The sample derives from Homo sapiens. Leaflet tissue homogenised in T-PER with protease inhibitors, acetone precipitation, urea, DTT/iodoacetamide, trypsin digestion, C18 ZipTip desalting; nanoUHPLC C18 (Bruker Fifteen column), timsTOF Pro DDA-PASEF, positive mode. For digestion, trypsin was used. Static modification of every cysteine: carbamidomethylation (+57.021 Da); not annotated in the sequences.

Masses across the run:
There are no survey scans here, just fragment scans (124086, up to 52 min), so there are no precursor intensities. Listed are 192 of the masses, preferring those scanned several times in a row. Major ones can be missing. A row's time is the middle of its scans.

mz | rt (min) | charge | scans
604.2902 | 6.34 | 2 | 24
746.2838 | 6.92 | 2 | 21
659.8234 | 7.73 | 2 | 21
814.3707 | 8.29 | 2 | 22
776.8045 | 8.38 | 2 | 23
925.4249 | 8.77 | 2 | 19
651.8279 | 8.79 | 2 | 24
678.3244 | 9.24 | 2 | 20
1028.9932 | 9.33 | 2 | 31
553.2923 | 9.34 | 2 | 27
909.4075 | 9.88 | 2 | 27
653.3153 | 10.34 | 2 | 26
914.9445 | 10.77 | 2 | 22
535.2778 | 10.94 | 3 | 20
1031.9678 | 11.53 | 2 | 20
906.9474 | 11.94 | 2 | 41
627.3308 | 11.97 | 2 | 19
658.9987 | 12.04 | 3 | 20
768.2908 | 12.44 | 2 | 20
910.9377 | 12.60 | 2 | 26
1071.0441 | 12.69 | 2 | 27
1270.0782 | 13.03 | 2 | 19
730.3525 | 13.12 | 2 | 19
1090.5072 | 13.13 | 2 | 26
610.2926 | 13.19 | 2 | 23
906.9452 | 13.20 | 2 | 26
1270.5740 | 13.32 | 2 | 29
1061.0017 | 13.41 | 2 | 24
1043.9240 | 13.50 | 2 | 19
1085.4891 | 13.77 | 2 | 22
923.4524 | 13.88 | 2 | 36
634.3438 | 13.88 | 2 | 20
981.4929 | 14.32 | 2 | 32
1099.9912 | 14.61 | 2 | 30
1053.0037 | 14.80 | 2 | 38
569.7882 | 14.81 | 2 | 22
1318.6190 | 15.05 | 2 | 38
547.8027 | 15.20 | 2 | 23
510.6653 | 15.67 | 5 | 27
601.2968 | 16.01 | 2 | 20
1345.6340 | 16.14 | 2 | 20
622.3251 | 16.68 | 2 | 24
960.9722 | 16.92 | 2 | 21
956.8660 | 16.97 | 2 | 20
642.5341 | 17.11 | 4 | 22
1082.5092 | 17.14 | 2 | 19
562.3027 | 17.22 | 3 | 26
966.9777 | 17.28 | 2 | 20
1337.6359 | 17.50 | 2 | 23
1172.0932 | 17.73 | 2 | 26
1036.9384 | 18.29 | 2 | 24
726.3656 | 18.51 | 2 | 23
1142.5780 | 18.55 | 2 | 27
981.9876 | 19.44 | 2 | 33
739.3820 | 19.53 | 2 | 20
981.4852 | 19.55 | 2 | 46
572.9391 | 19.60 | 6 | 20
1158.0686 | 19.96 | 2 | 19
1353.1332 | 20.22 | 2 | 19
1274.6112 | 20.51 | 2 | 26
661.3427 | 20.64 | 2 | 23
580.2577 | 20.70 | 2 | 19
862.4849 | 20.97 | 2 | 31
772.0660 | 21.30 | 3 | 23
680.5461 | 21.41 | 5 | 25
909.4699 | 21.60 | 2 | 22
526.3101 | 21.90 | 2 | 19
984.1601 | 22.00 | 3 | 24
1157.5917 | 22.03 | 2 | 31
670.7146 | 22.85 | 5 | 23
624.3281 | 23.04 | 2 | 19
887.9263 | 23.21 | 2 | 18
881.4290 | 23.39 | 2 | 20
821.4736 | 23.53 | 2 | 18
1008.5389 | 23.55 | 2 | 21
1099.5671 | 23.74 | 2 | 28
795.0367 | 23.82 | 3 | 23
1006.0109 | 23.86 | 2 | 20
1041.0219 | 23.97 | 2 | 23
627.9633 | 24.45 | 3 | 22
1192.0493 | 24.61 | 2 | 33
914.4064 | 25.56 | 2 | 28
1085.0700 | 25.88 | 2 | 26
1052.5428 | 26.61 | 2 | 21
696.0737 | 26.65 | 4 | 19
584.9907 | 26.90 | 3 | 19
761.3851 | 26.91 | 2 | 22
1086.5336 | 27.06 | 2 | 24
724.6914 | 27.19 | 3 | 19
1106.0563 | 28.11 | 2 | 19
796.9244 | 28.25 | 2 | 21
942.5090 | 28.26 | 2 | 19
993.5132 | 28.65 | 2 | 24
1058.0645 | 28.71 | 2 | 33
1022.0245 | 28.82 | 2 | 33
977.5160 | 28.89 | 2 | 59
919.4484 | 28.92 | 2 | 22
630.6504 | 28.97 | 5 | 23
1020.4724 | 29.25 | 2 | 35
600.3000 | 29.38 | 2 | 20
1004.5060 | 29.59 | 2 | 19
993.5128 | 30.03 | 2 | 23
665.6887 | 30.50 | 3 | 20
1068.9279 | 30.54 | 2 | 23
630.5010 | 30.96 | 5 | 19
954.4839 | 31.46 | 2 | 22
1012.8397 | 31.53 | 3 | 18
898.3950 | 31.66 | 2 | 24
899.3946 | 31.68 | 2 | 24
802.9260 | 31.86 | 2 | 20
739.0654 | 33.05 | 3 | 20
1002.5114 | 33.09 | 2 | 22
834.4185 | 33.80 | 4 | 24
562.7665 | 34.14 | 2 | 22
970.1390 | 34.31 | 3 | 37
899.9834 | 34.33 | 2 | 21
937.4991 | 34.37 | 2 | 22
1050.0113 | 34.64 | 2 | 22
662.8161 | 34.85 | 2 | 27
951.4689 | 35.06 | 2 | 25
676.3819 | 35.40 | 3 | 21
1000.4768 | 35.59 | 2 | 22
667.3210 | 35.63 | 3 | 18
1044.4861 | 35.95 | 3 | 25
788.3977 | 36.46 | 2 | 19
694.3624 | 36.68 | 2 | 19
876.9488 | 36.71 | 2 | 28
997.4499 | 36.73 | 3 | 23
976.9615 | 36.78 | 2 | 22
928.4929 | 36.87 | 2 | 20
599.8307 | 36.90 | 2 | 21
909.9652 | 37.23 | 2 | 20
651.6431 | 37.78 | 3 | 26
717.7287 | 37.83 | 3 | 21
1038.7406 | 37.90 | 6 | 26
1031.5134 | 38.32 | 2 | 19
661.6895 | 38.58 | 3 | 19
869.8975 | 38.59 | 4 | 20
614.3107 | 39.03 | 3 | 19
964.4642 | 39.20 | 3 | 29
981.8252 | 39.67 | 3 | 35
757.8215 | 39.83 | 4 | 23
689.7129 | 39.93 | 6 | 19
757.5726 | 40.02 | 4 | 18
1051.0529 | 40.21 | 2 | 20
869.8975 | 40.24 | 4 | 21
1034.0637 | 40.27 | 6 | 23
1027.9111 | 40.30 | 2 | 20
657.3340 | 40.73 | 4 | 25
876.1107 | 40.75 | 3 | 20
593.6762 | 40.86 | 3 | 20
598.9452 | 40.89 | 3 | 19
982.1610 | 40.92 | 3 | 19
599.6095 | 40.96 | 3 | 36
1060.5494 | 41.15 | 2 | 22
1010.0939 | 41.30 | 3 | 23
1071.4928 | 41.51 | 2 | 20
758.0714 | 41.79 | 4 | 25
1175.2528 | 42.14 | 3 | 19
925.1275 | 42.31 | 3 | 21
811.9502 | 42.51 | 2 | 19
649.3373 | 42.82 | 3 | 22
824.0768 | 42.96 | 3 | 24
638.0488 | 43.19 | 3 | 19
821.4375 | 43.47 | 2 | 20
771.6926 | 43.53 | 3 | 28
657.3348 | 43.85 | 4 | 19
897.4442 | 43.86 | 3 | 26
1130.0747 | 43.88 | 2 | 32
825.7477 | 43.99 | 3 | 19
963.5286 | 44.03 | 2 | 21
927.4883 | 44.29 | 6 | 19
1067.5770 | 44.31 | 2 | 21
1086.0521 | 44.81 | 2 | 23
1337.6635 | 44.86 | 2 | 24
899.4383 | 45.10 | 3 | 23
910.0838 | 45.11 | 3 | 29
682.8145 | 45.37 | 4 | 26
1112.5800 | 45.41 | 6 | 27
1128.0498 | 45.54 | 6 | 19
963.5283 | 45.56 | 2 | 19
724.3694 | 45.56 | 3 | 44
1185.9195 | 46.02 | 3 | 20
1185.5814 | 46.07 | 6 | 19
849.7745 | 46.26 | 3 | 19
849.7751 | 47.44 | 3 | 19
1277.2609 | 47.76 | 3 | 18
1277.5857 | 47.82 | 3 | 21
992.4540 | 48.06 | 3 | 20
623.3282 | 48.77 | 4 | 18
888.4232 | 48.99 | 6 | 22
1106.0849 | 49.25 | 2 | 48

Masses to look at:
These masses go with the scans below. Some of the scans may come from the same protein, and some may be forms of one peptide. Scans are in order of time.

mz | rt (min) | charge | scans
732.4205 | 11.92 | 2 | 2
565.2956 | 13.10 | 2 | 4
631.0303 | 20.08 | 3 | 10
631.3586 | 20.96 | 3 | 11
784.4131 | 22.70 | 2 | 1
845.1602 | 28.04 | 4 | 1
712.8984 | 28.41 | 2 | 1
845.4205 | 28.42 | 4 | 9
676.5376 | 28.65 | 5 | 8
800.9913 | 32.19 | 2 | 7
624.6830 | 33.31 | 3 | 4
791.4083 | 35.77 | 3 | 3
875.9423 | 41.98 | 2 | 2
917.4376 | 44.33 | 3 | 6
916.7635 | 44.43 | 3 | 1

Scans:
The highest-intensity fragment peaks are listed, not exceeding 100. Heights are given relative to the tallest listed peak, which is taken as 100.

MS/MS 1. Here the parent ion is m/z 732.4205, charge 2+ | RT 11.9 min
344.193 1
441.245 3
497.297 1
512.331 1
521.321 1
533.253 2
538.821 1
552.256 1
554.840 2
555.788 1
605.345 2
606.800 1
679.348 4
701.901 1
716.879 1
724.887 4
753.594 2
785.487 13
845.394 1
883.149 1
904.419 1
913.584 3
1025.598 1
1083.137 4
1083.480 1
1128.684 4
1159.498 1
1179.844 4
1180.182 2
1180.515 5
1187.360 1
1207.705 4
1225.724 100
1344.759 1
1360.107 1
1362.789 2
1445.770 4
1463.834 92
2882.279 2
What each peak is: 785.487 (y7), 913.584 (y8), 521.321 (y9²⁺), 1128.684 (y10), 1225.724 (y11), 1362.789 (y12), 679.348 (b6), 1207.705 (y11-H2O), 1344.759 (y12-H2O), 533.253 (b5-H2O), 1463.834 (parent), 344.193 (internal-SQK), 441.245 (internal-PSQK)
Match: THPSQKPLSITVR
Probability: 0.99
Next best: nothing close

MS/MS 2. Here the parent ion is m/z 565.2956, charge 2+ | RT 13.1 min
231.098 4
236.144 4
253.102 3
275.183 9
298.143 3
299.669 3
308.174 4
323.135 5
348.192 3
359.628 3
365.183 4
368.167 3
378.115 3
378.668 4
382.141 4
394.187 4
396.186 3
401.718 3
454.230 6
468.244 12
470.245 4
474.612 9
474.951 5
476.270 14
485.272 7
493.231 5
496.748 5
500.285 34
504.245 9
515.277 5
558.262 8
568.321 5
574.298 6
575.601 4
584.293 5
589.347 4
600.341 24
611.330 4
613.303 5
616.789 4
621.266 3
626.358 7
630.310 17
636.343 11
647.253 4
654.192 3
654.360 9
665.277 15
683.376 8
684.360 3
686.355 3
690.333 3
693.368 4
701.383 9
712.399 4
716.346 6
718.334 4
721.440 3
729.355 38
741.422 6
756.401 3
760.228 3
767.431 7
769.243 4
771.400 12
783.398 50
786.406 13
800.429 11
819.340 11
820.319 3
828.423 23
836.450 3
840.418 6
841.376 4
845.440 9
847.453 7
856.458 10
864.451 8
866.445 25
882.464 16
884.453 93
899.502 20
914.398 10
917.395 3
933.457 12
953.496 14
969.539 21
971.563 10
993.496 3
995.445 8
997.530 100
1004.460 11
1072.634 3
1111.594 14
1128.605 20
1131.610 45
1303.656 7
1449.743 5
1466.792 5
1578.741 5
What each peak is: 630.310 (y6), 786.406 (y7), 899.502 (y8), 231.098 (b2), 500.285 (b4), 654.360 (b6), 783.398 (b7), 884.453 (b8), 997.530 (b9), 882.464 (y8-NH3), 636.343 (b6-H2O), 866.445 (b8-H2O), 856.458 (a8), 969.539 (a9)
Match: TELRPGETLN
Probability: 0.99
Next best: nothing close

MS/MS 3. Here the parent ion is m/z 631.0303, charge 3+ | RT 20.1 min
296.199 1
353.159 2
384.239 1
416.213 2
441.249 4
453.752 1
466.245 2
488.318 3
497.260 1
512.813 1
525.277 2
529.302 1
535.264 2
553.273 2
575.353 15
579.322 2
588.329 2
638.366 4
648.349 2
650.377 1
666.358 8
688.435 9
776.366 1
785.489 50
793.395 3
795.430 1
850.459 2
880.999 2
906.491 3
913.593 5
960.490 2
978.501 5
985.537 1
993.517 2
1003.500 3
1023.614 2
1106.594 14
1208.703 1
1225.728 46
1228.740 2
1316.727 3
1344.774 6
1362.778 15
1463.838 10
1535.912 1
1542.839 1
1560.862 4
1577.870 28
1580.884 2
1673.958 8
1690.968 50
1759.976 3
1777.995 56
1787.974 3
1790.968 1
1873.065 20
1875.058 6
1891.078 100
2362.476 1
Compared with scan 1, this peptide measures about 427.24 Da heavier. The peaks in common include scan 1's y7, y8, y11 and y12. Moved by the same mass: that scan's b6 to 1106.594 (b10 here).
What each peak is: 488.318 (y4), 575.353 (y5), 688.435 (y6), 785.489 (y7), 913.593 (y8), 1225.728 (y11), 1362.778 (y12), 1463.838 (y13), 1577.870 (y14), 1690.968 (y15), 1777.995 (y16), 529.302 (b5), 666.358 (b6), 978.501 (b9), 1106.594 (b10), 1316.727 (b12), 384.239 (y7-H2O²⁺), 512.813 (y9-NH3²⁺), 1208.703 (y11-NH3), 1344.774 (y12-H2O), 1560.862 (y14-NH3), 1673.958 (y15-NH3), 1759.976 (y16-H2O), 880.999 (y16-NH3²⁺), 296.199 (b3-H2O), 648.349 (b6-H2O), 960.490 (b9-H2O), 638.366 (a6), 1891.078 (parent), 353.159 (internal-NTH), 416.213 (internal-SINT), 441.249 (internal-PSQK), 466.245 (internal-INTH)
Match: LSINTHPSQKPLSITVR
Probability: 0.99
Next best: nothing close

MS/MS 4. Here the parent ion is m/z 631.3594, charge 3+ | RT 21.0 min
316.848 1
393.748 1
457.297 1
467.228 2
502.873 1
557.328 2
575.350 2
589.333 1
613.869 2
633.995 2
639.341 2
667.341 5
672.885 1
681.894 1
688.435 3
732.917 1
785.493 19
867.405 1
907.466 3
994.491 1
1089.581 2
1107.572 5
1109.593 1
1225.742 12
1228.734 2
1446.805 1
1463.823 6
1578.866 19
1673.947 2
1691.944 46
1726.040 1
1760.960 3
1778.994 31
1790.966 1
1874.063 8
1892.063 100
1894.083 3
Compared with scan 3, this peptide measures about 0.99 Da heavier. The peaks in common include that scan's y5, y6, y7, y11 and y13. Shifted by that mass: scan 3's b6 to 667.341, b10 to 1107.572, y14 to 1578.866, y15 to 1691.944, y16 to 1778.994.
What each peak is: 575.350 (y5), 688.435 (y6), 785.493 (y7), 457.297 (y8²⁺), 1225.742 (y11), 681.894 (y12²⁺), 1463.823 (y13), 1578.866 (y14), 1691.944 (y15), 1778.994 (y16), 667.341 (b6), 1107.572 (b10), 672.885 (y12-H2O²⁺), 1446.805 (y13-NH3), 1673.947 (y15-H2O), 1760.960 (y16-H2O), 1089.581 (b10-H2O), 1892.063 (parent), 467.228 (internal-IN[+0.9840]TH)
Match: LSIN[+0.9840]THPSQKPLSITVR
Probability: 0.90
Next best: nothing close

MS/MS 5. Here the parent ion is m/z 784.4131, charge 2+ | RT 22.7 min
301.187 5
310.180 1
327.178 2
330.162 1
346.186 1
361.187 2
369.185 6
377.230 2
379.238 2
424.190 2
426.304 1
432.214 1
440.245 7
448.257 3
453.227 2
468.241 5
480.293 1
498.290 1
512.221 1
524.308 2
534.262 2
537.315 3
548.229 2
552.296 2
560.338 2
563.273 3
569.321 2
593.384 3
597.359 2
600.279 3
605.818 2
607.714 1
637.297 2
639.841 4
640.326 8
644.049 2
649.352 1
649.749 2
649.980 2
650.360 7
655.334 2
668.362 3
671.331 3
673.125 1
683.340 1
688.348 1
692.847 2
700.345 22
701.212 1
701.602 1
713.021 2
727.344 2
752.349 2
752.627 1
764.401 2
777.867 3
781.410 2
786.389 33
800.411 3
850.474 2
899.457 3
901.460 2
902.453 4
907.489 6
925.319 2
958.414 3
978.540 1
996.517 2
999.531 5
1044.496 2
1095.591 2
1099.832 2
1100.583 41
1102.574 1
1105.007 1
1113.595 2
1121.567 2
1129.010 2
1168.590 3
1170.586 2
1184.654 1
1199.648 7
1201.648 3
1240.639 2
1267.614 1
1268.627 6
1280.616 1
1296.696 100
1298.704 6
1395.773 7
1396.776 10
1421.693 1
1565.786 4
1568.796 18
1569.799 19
What each peak is: 301.187 (y3), 448.257 (y4), 563.273 (y5), 700.345 (y6), 999.531 (y9), 1100.583 (y10), 1199.648 (y11), 1296.696 (y12), 1395.773 (y13), 468.241 (b5), 668.362 (b7), 1267.614 (b12), 1421.693 (b14), 781.410 (y7-H2O), 639.841 (y12-H2O²⁺), 640.326 (y12-NH3²⁺), 650.360 (b7-H2O), 850.474 (b9-H2O), 1102.574 (b11-H2O), 498.290 (internal-PVTVT), 597.359 (internal-PVTVTV), 1396.776 (y13 iso1)
Match: GDVPVTVTVHDFPGK
Probability: 0.99
Next best: nothing close

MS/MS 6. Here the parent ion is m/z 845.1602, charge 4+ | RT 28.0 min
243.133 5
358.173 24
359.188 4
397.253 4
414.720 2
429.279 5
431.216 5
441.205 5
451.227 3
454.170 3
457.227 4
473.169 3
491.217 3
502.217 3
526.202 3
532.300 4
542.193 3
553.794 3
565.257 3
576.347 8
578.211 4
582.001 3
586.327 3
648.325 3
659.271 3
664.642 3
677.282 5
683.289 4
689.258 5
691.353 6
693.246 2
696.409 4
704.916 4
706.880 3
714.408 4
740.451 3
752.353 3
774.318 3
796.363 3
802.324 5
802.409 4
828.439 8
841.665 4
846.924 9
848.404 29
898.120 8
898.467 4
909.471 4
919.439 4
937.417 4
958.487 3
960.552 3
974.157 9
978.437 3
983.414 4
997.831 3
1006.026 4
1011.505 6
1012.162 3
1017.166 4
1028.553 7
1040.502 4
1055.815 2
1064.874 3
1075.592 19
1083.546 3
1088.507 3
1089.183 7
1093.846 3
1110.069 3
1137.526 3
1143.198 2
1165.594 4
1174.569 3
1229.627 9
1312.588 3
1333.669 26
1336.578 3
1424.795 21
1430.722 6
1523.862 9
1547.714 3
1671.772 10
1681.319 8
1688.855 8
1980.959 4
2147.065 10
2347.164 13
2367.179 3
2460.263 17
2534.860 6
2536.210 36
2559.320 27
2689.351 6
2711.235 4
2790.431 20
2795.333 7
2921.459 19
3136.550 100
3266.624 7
What each peak is: none
Match: unidentified

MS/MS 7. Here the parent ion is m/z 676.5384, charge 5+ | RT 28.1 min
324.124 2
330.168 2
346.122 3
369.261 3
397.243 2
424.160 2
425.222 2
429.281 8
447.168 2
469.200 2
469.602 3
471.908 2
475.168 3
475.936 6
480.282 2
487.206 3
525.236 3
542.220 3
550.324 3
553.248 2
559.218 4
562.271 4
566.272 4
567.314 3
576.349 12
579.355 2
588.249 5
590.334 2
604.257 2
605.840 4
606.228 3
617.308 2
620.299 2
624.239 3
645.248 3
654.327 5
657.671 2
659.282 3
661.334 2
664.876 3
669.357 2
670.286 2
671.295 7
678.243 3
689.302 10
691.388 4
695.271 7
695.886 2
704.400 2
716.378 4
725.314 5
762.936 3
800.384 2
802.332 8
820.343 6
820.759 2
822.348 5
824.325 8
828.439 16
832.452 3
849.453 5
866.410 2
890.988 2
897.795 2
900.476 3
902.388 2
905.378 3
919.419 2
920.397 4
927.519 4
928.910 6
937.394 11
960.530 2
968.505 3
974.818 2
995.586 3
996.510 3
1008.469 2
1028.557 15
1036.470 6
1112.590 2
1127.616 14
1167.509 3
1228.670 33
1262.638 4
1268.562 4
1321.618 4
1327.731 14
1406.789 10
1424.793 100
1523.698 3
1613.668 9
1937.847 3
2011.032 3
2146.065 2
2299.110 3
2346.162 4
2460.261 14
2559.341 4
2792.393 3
What each peak is: 429.281 (y4), 576.349 (y5), 691.388 (y6), 828.439 (y7), 927.519 (y8), 1028.557 (y9), 1127.616 (y10), 1228.670 (y11), 1327.731 (y12), 1424.793 (y13), 716.378 (y20³⁺), 2460.261 (y23), 820.759 (y23³⁺), 2559.341 (y24), 330.168 (b3), 588.249 (b5), 689.302 (b6), 820.343 (b7), 919.419 (b8), 605.840 (y11-H2O²⁺), 1406.789 (y13-H2O), 996.510 (y19-H2O²⁺), 671.295 (b6-H2O), 802.332 (b7-H2O), 1937.847 (b18-NH3), 397.243 (internal-VPVT), 475.168 (internal-ESEE)
Match: LESEETMVLEAHDAQGDVPVTVTVHDFPGKK
Probability: 0.99
Next best: nothing close

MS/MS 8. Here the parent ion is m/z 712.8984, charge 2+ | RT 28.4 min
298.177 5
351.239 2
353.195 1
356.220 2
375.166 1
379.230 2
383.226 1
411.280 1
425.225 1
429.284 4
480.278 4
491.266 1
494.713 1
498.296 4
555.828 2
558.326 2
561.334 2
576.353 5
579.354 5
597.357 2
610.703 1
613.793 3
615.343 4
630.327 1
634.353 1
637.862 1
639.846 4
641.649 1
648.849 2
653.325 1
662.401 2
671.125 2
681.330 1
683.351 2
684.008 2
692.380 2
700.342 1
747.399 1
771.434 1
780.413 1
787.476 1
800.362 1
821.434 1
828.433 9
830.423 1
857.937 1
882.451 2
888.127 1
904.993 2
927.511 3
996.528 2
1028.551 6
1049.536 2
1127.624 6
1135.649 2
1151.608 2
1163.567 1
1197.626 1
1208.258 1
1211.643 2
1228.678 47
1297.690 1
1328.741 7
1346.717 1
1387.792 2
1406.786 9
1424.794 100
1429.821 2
Against scan 7, this peptide measures about 1953.87 Da lighter. Recurring here: that scan's y4, y5, y7, y8, y9, y10 and y11.
What each peak is: 429.284 (y4), 576.353 (y5), 828.433 (y7), 927.511 (y8), 1028.551 (y9), 1127.624 (y10), 1228.678 (y11), 298.177 (b3), 498.296 (b5), 597.357 (b6), 425.225 (b8²⁺), 996.528 (b9), 639.846 (b12²⁺), 1211.643 (y11-NH3), 379.230 (b4-H2O), 480.278 (b5-H2O), 579.354 (b6-H2O), 1424.794 (parent)
Match: PVTVTVHDFPGKK
Probability: 0.99
Next best: nothing close

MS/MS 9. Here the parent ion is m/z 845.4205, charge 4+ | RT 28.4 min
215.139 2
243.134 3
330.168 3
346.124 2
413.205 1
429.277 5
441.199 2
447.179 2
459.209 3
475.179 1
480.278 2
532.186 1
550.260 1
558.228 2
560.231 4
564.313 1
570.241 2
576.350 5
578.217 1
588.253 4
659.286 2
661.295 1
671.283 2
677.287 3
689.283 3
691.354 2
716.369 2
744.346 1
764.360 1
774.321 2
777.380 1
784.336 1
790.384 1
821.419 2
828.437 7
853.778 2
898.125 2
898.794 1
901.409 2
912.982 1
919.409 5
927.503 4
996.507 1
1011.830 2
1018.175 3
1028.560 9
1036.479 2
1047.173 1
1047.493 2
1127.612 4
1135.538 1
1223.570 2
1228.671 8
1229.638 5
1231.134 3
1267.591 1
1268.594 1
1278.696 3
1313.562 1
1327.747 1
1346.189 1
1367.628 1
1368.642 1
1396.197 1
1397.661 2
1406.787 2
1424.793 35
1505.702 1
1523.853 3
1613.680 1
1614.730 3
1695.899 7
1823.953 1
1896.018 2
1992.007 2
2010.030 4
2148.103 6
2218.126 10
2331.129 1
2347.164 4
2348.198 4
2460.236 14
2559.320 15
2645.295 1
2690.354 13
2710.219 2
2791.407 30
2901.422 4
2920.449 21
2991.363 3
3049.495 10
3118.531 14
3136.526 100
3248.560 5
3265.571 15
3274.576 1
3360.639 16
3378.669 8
Same neutral mass as scan 7, at another charge and at about the same time. The peaks in common include that scan's y9, y10, y11, y12, y13, y20³⁺, y23 and y24.
What each peak is: 429.277 (y4), 576.350 (y5), 828.437 (y7), 927.503 (y8), 1028.560 (y9), 1127.612 (y10), 564.313 (y10²⁺), 1228.671 (y11), 1327.747 (y12), 1424.793 (y13), 1523.853 (y14), 1695.899 (y16), 1823.953 (y17), 2010.030 (y19), 716.369 (y20³⁺), 2218.126 (y21), 2347.164 (y22), 2460.236 (y23), 2559.320 (y24), 853.778 (y24³⁺), 2690.354 (y25), 2791.407 (y26), 1396.197 (y26²⁺), 2920.449 (y27), 3049.495 (y28), 3136.526 (y29), 3265.571 (y30), 243.134 (b2), 330.168 (b3), 459.209 (b4), 588.253 (b5), 919.409 (b8), 1406.787 (y13-H2O), 1992.007 (y19-H2O), 996.507 (y19-H2O²⁺), 3118.531 (y29-H2O), 3248.560 (y30-NH3), 441.199 (b4-H2O), 570.241 (b5-H2O), 671.283 (b6-H2O), 1267.591 (b24-NH3²⁺), 215.139 (a2), 3378.669 (parent), 346.124 (internal-ESE)
Match: LESEETMVLEAHDAQGDVPVTVTVHDFPGKK
Probability: 0.99
Next best: nothing close

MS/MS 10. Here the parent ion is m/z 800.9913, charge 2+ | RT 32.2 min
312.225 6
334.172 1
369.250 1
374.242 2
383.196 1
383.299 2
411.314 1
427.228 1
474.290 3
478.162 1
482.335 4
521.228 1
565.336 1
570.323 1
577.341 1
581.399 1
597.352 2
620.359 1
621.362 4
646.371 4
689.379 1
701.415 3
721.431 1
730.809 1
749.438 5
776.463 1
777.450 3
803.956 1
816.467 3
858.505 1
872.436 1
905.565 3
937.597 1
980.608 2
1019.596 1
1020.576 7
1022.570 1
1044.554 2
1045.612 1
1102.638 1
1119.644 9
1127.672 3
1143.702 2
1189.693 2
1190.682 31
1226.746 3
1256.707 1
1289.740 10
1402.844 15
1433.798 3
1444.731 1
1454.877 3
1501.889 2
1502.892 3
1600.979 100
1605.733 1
What each peak is: 474.290 (y4), 621.362 (y5), 777.450 (y7), 1020.576 (y9), 1119.644 (y10), 1190.682 (y11), 1289.740 (y12), 1402.844 (y13), 1501.889 (y14), 312.225 (b3), 482.335 (b5), 581.399 (b6), 980.608 (b10), 1127.672 (b11), 1226.746 (b12), 1454.877 (b14), 1502.892 (y14 iso1)
Match: VVLVAVDKGVFVLN[+0.9840]K
Probability: 0.95
Next best: nothing close

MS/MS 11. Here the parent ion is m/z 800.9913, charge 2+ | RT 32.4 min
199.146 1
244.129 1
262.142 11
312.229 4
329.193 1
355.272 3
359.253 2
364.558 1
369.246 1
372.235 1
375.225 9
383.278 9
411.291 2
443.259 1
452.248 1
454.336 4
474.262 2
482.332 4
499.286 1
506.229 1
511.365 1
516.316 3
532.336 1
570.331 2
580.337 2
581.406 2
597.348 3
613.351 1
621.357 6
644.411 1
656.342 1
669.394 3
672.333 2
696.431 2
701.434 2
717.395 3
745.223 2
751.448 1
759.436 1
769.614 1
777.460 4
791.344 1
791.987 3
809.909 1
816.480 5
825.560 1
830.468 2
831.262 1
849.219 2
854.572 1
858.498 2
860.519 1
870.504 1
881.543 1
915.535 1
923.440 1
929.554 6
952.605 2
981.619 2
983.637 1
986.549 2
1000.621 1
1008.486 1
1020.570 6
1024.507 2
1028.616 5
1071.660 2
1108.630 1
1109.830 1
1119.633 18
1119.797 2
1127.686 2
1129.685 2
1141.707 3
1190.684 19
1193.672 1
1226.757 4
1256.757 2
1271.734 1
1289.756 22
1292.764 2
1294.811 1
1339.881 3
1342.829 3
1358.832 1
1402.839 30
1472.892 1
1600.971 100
Same precursor as scan 10 and at about the same time. Shared peaks include that scan's b12, y5, y7, y9, y10, y11, y12 and y13.
What each peak is: 262.142 (y2), 375.225 (y3), 621.357 (y5), 777.460 (y7), 1020.570 (y9), 1119.633 (y10), 1190.684 (y11), 1289.756 (y12), 1402.839 (y13), 751.448 (y14²⁺), 199.146 (b2), 312.229 (b3), 411.291 (b4), 482.332 (b5), 581.406 (b6), 696.431 (b7), 881.543 (b9), 1127.686 (b11), 1226.757 (b12), 244.129 (y2-H2O), 1271.734 (y12-H2O), 791.987 (parent-H2O²⁺), 1600.971 (parent)
Match: VVLVAVDKGVFVLN[+0.9840]K
Probability: 0.95
Next best: nothing close

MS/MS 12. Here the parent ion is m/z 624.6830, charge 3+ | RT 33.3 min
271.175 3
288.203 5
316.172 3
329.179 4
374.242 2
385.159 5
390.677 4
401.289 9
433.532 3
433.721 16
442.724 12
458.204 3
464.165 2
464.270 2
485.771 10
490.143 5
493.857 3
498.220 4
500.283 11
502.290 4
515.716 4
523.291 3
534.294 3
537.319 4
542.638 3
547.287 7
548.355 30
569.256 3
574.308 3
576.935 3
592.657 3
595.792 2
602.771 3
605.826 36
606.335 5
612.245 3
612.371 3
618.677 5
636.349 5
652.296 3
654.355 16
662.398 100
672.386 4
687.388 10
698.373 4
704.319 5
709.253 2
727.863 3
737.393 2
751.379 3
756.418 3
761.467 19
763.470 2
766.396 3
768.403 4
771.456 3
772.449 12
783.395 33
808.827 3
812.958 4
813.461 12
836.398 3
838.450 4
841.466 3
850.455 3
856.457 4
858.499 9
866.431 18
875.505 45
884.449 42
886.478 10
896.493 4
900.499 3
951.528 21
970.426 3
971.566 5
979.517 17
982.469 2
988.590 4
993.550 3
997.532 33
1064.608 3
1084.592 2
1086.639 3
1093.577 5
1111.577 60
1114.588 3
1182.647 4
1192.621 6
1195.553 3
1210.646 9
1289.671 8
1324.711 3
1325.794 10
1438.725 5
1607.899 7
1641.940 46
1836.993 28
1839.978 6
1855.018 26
Compared with scan 2, the neutral mass is about 742.45 Da heavier. Recurring here: that scan's b4, b6, b7, b8 and b9. Moved by the same mass: scan 2's y8 to 1641.940 (y14 here).
What each peak is: 288.203 (y2), 401.289 (y3), 548.355 (y4), 662.398 (y5), 761.467 (y6), 875.505 (y7), 988.590 (y8), 1641.940 (y14), 500.283 (b4), 654.355 (b6), 783.395 (b7), 884.449 (b8), 442.724 (b8²⁺), 997.532 (b9), 1111.577 (b10), 1210.646 (b11), 605.826 (b11²⁺), 271.175 (y2-NH3), 971.566 (y8-NH3), 756.418 (y13-NH3²⁺), 812.958 (y14-NH3²⁺), 636.349 (b6-H2O), 866.431 (b8-H2O), 433.721 (b8-H2O²⁺), 979.517 (b9-H2O), 1093.577 (b10-H2O), 547.287 (b10-H2O²⁺), 1192.621 (b11-H2O), 727.863 (b13-NH3²⁺), 856.457 (a8), 1182.647 (a11), 618.677 (parent-H2O³⁺), 374.242 (internal-FLL)
Match: TELRPGETLNVNFLLR
Probability: 0.99
Next best: nothing close

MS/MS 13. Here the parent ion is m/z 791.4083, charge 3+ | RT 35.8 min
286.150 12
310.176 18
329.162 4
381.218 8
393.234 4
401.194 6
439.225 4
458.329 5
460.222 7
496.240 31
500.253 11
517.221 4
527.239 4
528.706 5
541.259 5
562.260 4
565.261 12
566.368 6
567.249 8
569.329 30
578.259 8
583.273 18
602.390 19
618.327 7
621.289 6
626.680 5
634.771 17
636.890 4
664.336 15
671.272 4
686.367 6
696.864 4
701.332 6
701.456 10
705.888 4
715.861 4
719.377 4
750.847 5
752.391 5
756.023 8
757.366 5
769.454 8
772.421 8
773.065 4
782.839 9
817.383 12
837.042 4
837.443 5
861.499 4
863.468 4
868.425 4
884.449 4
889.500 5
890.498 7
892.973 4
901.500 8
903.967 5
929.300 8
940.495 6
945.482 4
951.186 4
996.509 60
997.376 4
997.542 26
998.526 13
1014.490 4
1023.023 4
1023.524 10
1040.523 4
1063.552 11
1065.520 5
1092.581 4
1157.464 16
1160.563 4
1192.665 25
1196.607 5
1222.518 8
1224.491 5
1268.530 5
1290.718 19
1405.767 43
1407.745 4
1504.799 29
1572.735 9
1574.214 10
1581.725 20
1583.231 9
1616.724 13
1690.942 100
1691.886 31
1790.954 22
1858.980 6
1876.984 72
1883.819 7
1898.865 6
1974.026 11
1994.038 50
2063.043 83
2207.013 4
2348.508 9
What each peak is: 458.329 (y4), 602.390 (y6), 701.456 (y7), 861.499 (y8), 1063.552 (y10), 1290.718 (y12), 1504.799 (y14), 1876.984 (y17), 996.509 (y18²⁺), 2063.043 (y19), 310.176 (b3), 381.218 (b4), 496.240 (b5), 583.273 (b6), 868.425 (b8), 1014.490 (b19²⁺), 837.443 (y15-NH3²⁺), 1858.980 (y17-H2O), 1974.026 (y18-H2O), 1023.023 (y19-H2O²⁺), 1023.524 (y19-NH3²⁺), 565.261 (b6-H2O), 664.336 (b7-H2O), 500.253 (internal-VWVD)
Match: [-18.0106]-EVVADSVWVDVKDSCVGSLVVK
Probability: 0.75
Next best: nothing close

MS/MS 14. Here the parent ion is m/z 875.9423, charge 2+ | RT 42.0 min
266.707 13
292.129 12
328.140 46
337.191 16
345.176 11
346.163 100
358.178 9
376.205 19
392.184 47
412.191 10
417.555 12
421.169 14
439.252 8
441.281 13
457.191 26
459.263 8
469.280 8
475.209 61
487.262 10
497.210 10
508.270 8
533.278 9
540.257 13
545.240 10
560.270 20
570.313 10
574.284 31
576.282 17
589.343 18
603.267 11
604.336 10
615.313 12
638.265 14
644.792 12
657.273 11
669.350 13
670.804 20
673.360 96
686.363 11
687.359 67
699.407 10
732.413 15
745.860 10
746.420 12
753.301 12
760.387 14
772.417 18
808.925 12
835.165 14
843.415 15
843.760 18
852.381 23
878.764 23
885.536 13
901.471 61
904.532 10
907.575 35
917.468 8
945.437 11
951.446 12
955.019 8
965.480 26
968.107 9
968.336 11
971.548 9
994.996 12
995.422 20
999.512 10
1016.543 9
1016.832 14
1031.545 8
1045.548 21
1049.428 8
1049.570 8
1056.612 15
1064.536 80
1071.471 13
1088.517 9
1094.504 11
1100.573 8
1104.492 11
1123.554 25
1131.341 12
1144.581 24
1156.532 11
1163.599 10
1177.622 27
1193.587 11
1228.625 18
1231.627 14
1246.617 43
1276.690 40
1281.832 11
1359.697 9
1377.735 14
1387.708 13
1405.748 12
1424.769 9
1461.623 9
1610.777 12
What each peak is: 346.163 (y3), 475.209 (y4), 687.359 (y6), 1246.617 (y11), 392.184 (b3), 1064.536 (b9), 1177.622 (b10), 1276.690 (b11), 1405.748 (b12), 457.191 (y4-H2O), 669.350 (y6-H2O), 1228.625 (y11-H2O), 487.262 (b4-H2O), 1387.708 (b12-H2O), 1377.735 (a12), 673.360 (internal-PSFEVI)
Match: EYVLPSFEVIVEPTE
Probability: 0.99
Next best: nothing close

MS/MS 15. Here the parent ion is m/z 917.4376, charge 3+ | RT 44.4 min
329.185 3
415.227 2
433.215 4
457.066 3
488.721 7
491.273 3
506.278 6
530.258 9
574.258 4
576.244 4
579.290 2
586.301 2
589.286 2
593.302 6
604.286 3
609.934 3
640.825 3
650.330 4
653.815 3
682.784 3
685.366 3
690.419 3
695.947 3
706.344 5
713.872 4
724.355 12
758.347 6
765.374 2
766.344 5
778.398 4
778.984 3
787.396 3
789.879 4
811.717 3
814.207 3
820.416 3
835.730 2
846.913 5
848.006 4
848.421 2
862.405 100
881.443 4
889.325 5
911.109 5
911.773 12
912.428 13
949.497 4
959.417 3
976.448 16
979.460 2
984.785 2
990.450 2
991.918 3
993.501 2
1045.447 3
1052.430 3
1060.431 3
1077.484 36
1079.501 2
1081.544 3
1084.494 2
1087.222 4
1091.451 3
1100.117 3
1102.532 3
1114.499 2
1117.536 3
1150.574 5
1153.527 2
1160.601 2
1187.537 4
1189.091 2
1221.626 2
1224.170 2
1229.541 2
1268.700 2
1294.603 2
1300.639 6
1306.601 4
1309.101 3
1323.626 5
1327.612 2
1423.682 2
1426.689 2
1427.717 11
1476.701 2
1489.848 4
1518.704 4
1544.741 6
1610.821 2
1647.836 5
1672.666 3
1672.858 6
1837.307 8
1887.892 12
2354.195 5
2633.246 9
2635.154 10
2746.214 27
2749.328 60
What each peak is: 506.278 (y4), 650.330 (y6), 862.405 (y8), 976.448 (y9), 488.721 (y9²⁺), 1077.484 (y10), 1323.626 (y12), 593.302 (b5), 724.355 (b6), 1327.612 (b11), 1426.689 (b12), 787.396 (b13²⁺), 1672.858 (b14), 1887.892 (b16), 959.417 (y9-NH3), 1306.601 (y12-NH3), 653.815 (y12-NH3²⁺), 706.344 (b6-H2O), 911.109 (parent-H2O³⁺), 2749.328 (parent)
Match: YFKPGMPFDLMVFVTNPDGSPAYR picked at isotope +1
Probability: 0.50
Next best: nothing close

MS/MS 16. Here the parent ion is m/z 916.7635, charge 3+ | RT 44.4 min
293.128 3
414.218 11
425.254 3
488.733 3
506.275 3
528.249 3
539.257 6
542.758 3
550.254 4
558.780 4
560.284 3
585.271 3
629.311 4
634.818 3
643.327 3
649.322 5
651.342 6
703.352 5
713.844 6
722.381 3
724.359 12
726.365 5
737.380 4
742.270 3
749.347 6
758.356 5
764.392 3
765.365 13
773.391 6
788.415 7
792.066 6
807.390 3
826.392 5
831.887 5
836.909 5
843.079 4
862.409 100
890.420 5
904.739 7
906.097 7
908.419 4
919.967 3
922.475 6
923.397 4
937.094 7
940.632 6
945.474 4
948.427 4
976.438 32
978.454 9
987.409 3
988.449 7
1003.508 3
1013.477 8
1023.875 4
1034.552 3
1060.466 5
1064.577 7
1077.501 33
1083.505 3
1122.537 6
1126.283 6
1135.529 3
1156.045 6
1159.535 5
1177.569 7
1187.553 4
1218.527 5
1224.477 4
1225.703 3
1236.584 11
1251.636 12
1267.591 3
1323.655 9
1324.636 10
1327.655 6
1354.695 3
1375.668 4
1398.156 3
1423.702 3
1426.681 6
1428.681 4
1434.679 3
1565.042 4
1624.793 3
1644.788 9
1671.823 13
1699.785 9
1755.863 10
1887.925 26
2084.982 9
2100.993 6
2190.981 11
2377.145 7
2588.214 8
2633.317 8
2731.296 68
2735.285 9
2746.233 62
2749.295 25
What each peak is: none
Match: no peptide assigned

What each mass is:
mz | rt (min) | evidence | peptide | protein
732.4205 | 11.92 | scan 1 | THPSQKPLSITVR | C3
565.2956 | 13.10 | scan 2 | TELRPGETLN | C3
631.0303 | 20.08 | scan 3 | LSINTHPSQKPLSITVR | C3
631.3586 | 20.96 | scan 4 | LSIN[+0.9840]THPSQKPLSITVR | C3
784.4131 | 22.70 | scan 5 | GDVPVTVTVHDFPGK | C3
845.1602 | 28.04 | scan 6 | unknown | -
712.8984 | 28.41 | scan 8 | PVTVTVHDFPGKK | C3
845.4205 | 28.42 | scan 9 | LESEETMVLEAHDAQGDVPVTVTVHDFPGKK | C3
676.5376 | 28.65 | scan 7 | LESEETMVLEAHDAQGDVPVTVTVHDFPGKK | C3
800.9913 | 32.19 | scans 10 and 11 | VVLVAVDKGVFVLN[+0.9840]K | C3
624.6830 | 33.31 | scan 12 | TELRPGETLNVNFLLR | C3
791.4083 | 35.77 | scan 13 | [-18.0106]-EVVADSVWVDVKDSCVGSLVVK (uncertain) | C3, if the peptide is right
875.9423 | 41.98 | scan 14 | EYVLPSFEVIVEPTE | C3
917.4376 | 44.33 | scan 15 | YFKPGMPFDLMVFVTNPDGSPAYR picked at isotope +1 (only a guess) | C3, if the peptide is right
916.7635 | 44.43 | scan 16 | unknown | -

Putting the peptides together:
- Scans 1, 2, 3, 4, 5, 7, 8, 9, 10, 11, 12 and 14: 9 peptides of Complement C3 (C3, P01024). These scans cover residues 36-66, 226-240, 409-425, 463-478 and 593-607 of its 1663 residues. Scans 13 and 15 may belong here too.